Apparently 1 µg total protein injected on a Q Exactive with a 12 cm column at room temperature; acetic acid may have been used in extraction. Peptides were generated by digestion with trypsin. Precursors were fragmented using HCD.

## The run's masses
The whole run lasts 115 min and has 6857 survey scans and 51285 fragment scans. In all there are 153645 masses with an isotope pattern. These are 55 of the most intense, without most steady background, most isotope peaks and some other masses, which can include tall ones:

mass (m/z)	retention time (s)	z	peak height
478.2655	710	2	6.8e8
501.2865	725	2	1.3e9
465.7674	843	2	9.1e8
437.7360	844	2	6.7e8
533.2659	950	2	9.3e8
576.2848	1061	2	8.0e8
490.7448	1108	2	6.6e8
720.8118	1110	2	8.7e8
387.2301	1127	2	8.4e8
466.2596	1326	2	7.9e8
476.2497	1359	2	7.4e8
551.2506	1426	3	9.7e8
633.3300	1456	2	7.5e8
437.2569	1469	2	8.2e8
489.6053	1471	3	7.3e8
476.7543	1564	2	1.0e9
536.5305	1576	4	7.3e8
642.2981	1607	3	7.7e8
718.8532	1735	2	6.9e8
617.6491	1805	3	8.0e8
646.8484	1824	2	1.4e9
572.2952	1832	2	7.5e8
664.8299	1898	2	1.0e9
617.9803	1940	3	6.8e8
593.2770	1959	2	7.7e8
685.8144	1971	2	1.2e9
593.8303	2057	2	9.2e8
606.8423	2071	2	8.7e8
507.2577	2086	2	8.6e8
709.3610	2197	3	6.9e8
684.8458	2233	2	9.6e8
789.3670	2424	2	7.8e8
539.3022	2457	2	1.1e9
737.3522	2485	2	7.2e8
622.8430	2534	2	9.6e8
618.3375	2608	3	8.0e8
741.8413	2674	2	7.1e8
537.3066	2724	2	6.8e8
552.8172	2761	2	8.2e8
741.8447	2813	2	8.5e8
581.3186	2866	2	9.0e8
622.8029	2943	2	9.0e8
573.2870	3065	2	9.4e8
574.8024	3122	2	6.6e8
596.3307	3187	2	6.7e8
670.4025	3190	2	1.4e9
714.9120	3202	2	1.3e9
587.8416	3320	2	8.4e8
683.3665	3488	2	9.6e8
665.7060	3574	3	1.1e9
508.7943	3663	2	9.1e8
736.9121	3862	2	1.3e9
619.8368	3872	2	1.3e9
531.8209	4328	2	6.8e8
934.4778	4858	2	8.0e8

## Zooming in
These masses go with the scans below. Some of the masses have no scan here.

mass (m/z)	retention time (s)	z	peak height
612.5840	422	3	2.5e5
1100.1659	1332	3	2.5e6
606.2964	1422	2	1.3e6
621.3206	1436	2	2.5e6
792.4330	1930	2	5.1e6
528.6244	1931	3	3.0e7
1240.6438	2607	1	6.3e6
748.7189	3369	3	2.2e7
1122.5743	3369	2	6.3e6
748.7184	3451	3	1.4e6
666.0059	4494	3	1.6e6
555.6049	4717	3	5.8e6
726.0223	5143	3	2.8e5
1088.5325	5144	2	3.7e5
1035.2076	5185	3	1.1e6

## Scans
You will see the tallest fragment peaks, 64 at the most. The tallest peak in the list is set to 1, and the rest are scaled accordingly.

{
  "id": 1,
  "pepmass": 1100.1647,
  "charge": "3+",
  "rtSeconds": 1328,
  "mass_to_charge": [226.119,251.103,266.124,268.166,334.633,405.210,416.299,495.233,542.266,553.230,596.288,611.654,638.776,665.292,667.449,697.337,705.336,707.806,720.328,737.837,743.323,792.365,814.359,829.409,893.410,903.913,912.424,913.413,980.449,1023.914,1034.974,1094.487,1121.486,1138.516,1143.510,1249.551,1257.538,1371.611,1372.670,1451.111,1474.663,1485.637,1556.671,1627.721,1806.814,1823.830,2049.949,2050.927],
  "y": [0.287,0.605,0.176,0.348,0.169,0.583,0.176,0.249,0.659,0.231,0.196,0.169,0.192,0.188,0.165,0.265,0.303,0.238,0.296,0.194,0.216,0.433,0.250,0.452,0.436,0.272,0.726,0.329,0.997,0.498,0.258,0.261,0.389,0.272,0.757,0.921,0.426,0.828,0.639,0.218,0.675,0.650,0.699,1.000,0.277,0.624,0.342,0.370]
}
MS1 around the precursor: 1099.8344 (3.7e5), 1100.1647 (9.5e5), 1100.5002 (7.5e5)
Suggested sequence: SYSSQTTTQHQPQPVAANNNYSTSYHTER selected as M+1 (highly likely, 95%)
Interpreted peaks: y3+ at 405.210, y4+ at 542.266, y5+ at 705.336, y6+ at 792.365, y7+ at 893.410, y8+ at 980.449, y9+ at 1143.510, y10+ at 1257.538, y11+ at 1371.611, y12+ at 1485.637, y12++ at 743.323, y13+ at 1556.671, y14+ at 1627.721, y14++ at 814.359, y16+ at 1823.830, y16++ at 912.424, b2+ at 251.103, b5+ at 553.230, b10+ at 1121.486, b11+ at 1249.551, b13+ at 1474.663, b13++ at 737.837, y16-NH3+ at 1806.814, y16-NH3++ at 903.913, b12-NH3++ at 665.292, int. QP at 226.119, int. QH at 266.124, int. PVA at 268.166, int. TQHQ at 495.233

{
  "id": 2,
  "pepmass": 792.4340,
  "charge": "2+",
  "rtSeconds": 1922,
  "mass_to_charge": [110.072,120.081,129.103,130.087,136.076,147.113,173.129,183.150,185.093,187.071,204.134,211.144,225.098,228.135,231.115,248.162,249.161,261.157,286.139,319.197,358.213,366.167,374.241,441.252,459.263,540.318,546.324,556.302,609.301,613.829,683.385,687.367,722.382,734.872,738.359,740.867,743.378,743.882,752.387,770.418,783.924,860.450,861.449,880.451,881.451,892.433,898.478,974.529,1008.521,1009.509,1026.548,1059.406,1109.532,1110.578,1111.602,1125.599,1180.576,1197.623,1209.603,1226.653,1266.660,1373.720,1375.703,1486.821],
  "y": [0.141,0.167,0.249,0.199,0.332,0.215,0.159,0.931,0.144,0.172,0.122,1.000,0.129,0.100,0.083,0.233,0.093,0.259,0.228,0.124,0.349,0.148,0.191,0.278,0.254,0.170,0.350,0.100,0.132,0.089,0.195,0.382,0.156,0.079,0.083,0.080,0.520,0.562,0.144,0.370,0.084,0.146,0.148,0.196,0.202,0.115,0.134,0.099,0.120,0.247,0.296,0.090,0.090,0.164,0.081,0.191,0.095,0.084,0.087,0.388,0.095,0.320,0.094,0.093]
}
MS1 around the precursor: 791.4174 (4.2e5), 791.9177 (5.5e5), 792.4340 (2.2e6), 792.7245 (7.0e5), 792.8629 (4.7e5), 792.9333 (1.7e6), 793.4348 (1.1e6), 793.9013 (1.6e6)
Suggested sequence: PLFTVQQSHGGLATK (almost certain, 99%)
Interpreted peaks: y1+ at 147.113, y2+ at 248.162, y3+ at 319.197, y6+ at 546.324, y7+ at 683.385, y8+ at 770.418, y9+ at 898.478, y10+ at 1026.548, y11+ at 1125.599, y12+ at 1226.653, y12++ at 613.829, y13+ at 1373.720, y13++ at 687.367, y14+ at 1486.821, b2+ at 211.144, b3+ at 358.213, b4+ at 459.263, y1-H2O+ at 129.103, y1-NH3+ at 130.087, y9-H2O+ at 880.451, y9-NH3+ at 881.451, y10-H2O+ at 1008.521, y10-NH3+ at 1009.509, b4-H2O+ at 441.252, b5-H2O+ at 540.318, a2+ at 183.150, precursor-NH3++ at 783.924, int. SH at 225.098, int. VQ at 228.135, imm. H at 110.072, imm. F at 120.081

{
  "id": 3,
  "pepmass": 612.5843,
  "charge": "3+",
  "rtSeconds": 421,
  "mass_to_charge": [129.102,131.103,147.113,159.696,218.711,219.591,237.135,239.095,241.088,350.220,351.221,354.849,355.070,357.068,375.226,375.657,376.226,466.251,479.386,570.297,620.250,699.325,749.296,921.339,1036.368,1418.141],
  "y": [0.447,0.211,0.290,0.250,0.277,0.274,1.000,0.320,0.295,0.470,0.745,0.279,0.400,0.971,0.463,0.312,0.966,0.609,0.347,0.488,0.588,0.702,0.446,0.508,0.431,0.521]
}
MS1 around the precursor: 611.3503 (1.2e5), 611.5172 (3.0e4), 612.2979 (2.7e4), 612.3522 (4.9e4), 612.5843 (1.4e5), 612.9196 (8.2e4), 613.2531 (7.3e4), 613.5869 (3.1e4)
Suggested sequence: KPGGTEETDGDEDEDNK (highly likely, 90%)
Interpreted peaks: y1+ at 147.113, y5+ at 620.250, y6+ at 749.296, y8+ at 921.339, y9+ at 1036.368, b6+ at 570.297, b7+ at 699.325, y1-H2O+ at 129.102

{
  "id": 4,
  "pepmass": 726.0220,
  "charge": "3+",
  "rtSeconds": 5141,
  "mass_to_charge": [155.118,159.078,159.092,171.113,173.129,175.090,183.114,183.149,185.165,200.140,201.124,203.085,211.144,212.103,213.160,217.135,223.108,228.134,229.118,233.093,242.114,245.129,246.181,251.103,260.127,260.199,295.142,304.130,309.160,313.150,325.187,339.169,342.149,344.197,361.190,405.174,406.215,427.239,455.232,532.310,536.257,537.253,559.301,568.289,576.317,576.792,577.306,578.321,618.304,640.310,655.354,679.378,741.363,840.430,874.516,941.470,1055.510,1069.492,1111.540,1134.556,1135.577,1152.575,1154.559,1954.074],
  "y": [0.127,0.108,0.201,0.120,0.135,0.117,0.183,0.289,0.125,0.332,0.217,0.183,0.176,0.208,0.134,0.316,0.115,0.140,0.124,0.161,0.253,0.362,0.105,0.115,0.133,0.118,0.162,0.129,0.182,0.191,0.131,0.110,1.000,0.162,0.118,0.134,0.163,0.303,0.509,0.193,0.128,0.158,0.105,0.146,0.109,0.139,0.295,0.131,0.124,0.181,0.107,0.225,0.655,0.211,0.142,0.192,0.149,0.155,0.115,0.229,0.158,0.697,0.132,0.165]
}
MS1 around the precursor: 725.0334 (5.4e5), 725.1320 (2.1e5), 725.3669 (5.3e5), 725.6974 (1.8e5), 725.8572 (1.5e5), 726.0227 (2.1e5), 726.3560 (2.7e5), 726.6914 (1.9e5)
Suggested sequence: (pyro)-QVMLYSATFPNTVTSFMQK (almost certain, 99%)
Interpreted peaks: y3+ at 406.215, y5+ at 640.310, y6+ at 741.363, y7+ at 840.430, y8+ at 941.470, y9+ at 1055.510, y10+ at 1152.575, y10++ at 576.792, b3+ at 342.149, b4+ at 455.232, b5+ at 618.304, y4-NH3+ at 536.257, y10-H2O+ at 1134.556, a2+ at 183.114, a4+ at 427.239, int. SAT-H2O at 242.114, int. SAT at 260.127, int. PNT-H2O at 295.142, int. PNT at 313.150

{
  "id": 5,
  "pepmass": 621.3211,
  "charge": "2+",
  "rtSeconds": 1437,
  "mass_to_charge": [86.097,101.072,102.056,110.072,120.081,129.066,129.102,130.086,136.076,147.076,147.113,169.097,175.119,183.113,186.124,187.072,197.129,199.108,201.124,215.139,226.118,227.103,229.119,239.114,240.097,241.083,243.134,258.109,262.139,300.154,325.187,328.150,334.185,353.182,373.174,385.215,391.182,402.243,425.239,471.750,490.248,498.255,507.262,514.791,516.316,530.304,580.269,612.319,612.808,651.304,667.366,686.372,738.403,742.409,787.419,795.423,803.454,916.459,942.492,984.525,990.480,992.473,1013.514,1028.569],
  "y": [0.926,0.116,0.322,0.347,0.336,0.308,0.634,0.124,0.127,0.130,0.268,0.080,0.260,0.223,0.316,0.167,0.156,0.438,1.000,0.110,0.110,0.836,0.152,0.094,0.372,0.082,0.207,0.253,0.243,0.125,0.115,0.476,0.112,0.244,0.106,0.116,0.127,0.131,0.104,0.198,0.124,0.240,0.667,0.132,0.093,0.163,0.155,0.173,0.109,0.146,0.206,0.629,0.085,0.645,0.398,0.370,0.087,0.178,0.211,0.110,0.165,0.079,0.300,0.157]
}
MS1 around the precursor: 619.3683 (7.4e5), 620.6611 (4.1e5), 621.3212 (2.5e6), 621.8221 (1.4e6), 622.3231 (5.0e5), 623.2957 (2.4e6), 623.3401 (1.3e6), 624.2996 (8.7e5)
Suggested sequence: EVPETPVVEDK (almost certain, 99%)
Interpreted peaks: y1+ at 147.113, y2+ at 262.139, y3+ at 391.182, y4+ at 490.248, y6+ at 686.372, y7+ at 787.419, y8+ at 916.459, y9+ at 1013.514, y9++ at 507.262, b2+ at 229.119, y1-H2O+ at 129.102, y1-NH3+ at 130.086, y3-H2O+ at 373.174, y9-H2O++ at 498.255, a1+ at 102.056, a2+ at 201.124, precursor-NH3++ at 612.808, int. PET at 328.150, int. PVVE at 425.239

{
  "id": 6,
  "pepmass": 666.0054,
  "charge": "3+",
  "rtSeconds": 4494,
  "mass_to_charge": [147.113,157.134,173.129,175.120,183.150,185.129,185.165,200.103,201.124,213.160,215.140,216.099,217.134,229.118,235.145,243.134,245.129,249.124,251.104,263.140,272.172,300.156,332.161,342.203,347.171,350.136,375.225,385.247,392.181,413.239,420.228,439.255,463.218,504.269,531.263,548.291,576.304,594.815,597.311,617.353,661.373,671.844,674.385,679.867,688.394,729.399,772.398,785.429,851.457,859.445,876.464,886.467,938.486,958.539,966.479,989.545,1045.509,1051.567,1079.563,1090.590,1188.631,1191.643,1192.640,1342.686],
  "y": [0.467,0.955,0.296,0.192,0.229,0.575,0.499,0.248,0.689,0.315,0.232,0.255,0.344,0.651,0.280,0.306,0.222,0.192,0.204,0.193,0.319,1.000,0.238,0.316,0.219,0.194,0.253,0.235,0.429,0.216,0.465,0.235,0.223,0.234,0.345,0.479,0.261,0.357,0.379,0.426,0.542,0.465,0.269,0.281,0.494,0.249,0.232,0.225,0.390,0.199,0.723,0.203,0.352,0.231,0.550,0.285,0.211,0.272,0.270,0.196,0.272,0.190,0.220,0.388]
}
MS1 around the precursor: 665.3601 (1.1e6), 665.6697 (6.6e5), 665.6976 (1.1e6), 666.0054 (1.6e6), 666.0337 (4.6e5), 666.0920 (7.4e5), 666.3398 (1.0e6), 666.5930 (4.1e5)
Suggested sequence: EFAQETPLLDYALEVEK selected as M+1 (almost certain, 98%)
Interpreted peaks: y1+ at 147.113, y3+ at 375.225, y4+ at 504.269, y5+ at 617.353, y6+ at 688.394, y7+ at 851.457, y8+ at 966.479, y9+ at 1079.563, y10+ at 1192.640, a2+ at 249.124

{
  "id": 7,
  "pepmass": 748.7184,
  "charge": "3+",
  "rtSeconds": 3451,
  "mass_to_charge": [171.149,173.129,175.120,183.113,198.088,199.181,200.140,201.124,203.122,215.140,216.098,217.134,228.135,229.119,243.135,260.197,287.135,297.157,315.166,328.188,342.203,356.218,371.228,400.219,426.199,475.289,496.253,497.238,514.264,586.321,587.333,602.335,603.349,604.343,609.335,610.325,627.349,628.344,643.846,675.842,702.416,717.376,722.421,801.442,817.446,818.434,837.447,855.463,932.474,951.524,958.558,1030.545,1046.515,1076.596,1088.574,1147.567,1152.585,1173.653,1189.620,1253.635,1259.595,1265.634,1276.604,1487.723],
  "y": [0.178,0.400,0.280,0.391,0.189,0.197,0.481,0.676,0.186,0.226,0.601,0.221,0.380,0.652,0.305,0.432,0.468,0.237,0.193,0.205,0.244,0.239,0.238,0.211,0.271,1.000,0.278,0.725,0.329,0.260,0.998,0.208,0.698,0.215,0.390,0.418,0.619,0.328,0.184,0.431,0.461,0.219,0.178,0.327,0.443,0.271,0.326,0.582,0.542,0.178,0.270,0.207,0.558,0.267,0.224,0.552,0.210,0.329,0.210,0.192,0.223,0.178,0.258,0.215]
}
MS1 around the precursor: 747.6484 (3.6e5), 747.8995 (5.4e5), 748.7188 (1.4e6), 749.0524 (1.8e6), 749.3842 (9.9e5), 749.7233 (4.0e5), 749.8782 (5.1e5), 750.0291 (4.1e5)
Suggested sequence: QVSQALIDLETNDDVQSQLK (almost certain, 99%)
Interpreted peaks: y2+ at 260.197, y4+ at 475.289, y5+ at 603.349, y6+ at 702.416, y7+ at 817.446, y8+ at 932.474, y9+ at 1046.515, y10+ at 1147.567, y11+ at 1276.604, b2+ at 228.135, b3+ at 315.166, b5+ at 514.264, b6+ at 627.349, b8+ at 855.463, y3-NH3+ at 371.228, y5-NH3+ at 586.321, y7-H2O++ at 400.219, y11-NH3+ at 1259.595, b3-H2O+ at 297.157, b4-NH3+ at 426.199, b5-H2O+ at 496.253, b5-NH3+ at 497.238, b6-H2O+ at 609.335, b6-NH3+ at 610.325, b7-H2O+ at 722.421, b8-H2O+ at 837.447, b9-NH3+ at 951.524, a2+ at 200.140, int. SQ-H2O at 198.088, int. ID-CO at 201.124, int. LE-CO at 215.140, int. SQ at 216.098, int. ID at 229.119, int. LE at 243.135, int. SQA at 287.135, int. LID at 342.203

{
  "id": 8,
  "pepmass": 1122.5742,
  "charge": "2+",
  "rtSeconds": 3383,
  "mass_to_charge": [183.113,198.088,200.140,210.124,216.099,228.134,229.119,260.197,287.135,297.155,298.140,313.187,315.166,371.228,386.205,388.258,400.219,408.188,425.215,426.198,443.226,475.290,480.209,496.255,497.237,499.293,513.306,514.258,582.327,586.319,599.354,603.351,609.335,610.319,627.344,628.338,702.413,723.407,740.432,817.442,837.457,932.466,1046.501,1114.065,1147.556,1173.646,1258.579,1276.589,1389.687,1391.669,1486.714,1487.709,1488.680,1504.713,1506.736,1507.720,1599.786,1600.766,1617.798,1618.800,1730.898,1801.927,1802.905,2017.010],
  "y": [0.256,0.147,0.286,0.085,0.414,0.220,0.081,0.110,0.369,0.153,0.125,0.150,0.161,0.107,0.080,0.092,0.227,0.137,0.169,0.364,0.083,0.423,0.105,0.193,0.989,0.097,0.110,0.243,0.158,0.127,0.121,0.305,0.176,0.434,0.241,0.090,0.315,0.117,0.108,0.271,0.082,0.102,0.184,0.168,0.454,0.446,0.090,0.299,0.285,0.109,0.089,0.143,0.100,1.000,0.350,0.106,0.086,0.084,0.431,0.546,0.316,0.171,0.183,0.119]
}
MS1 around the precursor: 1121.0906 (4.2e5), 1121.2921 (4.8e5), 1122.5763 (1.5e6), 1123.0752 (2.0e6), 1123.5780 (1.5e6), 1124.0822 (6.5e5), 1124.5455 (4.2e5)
The same neutral mass as scan 7, in a different charge state. Recurring here: that scan's y4+, y5+, y6+, y7+, y8+, y9+, y10+ and y11+.
Suggested sequence: QVSQALIDLETNDDVQSQLK (almost certain, 99%)
Interpreted peaks: y2+ at 260.197, y3+ at 388.258, y4+ at 475.290, y5+ at 603.351, y6+ at 702.413, y7+ at 817.442, y8+ at 932.466, y9+ at 1046.501, y10+ at 1147.556, y11+ at 1276.589, y12+ at 1389.687, y13+ at 1504.713, y14+ at 1617.798, y15+ at 1730.898, y16+ at 1801.927, y18+ at 2017.010, b2+ at 228.134, b3+ at 315.166, b4+ at 443.226, b5+ at 514.258, b6+ at 627.344, b7+ at 740.432, y3-NH3+ at 371.228, y5-NH3+ at 586.319, y11-H2O+ at 1258.579, y13-H2O+ at 1486.714, y13-NH3+ at 1487.709, y14-H2O+ at 1599.786, y14-NH3+ at 1600.766, b2-H2O+ at 210.124, b3-H2O+ at 297.155, b3-NH3+ at 298.140, b4-H2O+ at 425.215, b4-NH3+ at 426.198, b5-H2O+ at 496.255, b5-NH3+ at 497.237, b6-H2O+ at 609.335, b6-NH3+ at 610.319, b7-NH3+ at 723.407, b8-H2O+ at 837.457, a2+ at 200.140, a6+ at 599.354, precursor-NH3++ at 1114.065, int. SQ-H2O at 198.088, int. SQ at 216.099, int. ID at 229.119, int. SQA at 287.135, int. QAL at 313.187, int. VSQA at 386.205, int. SQAL at 400.219, y14+ isotope at 1618.800

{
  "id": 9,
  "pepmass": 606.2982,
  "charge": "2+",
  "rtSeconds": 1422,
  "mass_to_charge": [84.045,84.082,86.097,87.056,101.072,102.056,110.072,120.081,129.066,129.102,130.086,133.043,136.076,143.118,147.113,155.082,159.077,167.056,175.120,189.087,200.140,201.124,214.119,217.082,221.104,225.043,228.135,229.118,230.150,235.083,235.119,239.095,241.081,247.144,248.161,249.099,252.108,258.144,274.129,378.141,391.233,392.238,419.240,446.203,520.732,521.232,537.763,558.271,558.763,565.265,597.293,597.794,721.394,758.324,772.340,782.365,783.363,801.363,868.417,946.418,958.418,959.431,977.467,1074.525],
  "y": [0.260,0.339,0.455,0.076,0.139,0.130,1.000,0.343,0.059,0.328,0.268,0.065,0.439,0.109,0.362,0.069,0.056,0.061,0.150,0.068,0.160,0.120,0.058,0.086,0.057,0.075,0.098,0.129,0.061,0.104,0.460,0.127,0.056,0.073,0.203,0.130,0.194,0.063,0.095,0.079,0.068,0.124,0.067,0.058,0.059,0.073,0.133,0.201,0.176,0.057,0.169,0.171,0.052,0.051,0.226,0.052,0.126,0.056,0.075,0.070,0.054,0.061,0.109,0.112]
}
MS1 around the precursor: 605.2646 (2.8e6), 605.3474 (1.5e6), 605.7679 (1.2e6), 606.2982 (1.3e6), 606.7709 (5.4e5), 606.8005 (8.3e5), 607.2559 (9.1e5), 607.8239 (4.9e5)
Suggested sequence: HPGYQFAYTK (almost certain, 99%)
Interpreted peaks: y1+ at 147.113, y2+ at 248.161, y8+ at 977.467, y9+ at 1074.525, y9++ at 537.763, b2+ at 235.119, b7+ at 801.363, y1-H2O+ at 129.102, y1-NH3+ at 130.086, y2-H2O+ at 230.150, b3-H2O+ at 274.129, b7-H2O+ at 783.363, b8-H2O+ at 946.418, precursor-H2O++ at 597.293, precursor-NH3++ at 597.794, int. PG at 155.082, int. PGYQ at 446.203, imm. Q-NH3 at 84.045, imm. K-NH3 at 84.082, imm. Q at 101.072, imm. H at 110.072, imm. F at 120.081, imm. Y at 136.076

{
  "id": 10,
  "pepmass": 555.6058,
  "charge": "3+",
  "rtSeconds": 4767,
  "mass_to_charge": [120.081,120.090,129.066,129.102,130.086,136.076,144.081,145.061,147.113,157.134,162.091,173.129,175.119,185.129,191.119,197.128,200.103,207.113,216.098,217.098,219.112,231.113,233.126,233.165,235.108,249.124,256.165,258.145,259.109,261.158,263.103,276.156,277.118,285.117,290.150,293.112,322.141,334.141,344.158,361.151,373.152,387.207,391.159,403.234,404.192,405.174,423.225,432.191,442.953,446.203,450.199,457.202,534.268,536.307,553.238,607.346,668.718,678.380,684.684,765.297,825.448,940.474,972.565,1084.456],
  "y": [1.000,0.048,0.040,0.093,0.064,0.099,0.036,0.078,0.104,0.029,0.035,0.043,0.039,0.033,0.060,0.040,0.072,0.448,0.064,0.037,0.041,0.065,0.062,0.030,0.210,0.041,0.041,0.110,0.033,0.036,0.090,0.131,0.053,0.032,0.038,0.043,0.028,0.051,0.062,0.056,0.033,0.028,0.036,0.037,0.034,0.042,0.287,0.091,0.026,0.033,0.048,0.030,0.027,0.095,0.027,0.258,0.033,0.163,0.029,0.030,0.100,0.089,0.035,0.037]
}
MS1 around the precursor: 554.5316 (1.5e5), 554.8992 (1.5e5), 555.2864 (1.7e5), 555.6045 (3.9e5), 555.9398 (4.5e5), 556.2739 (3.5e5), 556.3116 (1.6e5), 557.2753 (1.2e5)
Suggested sequence: unidentified

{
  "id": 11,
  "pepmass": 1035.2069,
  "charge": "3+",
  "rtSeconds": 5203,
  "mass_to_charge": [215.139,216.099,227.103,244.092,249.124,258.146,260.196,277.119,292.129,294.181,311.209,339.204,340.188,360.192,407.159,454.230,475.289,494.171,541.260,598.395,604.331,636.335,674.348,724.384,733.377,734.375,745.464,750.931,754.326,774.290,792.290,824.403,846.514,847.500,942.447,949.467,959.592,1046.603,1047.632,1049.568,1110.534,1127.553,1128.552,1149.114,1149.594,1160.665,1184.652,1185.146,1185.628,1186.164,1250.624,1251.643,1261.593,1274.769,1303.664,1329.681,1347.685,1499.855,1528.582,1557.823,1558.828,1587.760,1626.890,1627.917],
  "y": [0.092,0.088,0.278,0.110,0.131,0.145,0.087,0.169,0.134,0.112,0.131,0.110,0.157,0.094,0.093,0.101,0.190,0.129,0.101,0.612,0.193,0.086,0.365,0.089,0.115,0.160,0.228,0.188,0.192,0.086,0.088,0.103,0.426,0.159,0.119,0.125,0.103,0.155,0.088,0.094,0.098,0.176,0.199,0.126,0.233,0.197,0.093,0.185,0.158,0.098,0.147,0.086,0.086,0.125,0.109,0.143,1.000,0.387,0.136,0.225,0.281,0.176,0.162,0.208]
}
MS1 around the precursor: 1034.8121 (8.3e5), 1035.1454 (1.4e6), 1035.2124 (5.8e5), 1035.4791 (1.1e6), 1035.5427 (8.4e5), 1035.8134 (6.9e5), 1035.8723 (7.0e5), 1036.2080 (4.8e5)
Suggested sequence: TGFNGPPGITNAWYQPELNSITFPAGILK (highly likely, 90%)
Interpreted peaks: y2+ at 260.196, y6+ at 598.395, y7+ at 745.464, y8+ at 846.514, y9+ at 959.592, y11+ at 1160.665, y14+ at 1499.855, y15+ at 1627.917, b12+ at 1127.553, b9-NH3+ at 824.403, b12-NH3+ at 1110.534, int. PAGI at 339.204, int. PEL at 340.188, int. PELN at 454.230, b12+ isotope at 1128.552

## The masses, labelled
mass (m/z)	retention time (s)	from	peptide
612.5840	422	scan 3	KPGGTEETDGDEDEDNK
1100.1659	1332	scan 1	SYSSQTTTQHQPQPVAANNNYSTSYHTER selected as M+1
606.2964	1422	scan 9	HPGYQFAYTK
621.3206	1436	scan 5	EVPETPVVEDK
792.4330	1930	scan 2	PLFTVQQSHGGLATK
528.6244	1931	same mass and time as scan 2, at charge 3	PLFTVQQSHGGLATK
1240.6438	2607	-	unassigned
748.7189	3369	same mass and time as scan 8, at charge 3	QVSQALIDLETNDDVQSQLK
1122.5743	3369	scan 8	QVSQALIDLETNDDVQSQLK
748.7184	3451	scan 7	QVSQALIDLETNDDVQSQLK
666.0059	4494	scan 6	EFAQETPLLDYALEVEK selected as M+1
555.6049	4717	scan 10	unassigned
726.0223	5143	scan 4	(pyro)-QVMLYSATFPNTVTSFMQK
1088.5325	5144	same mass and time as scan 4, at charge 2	(pyro)-QVMLYSATFPNTVTSFMQK
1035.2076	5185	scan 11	TGFNGPPGITNAWYQPELNSITFPAGILK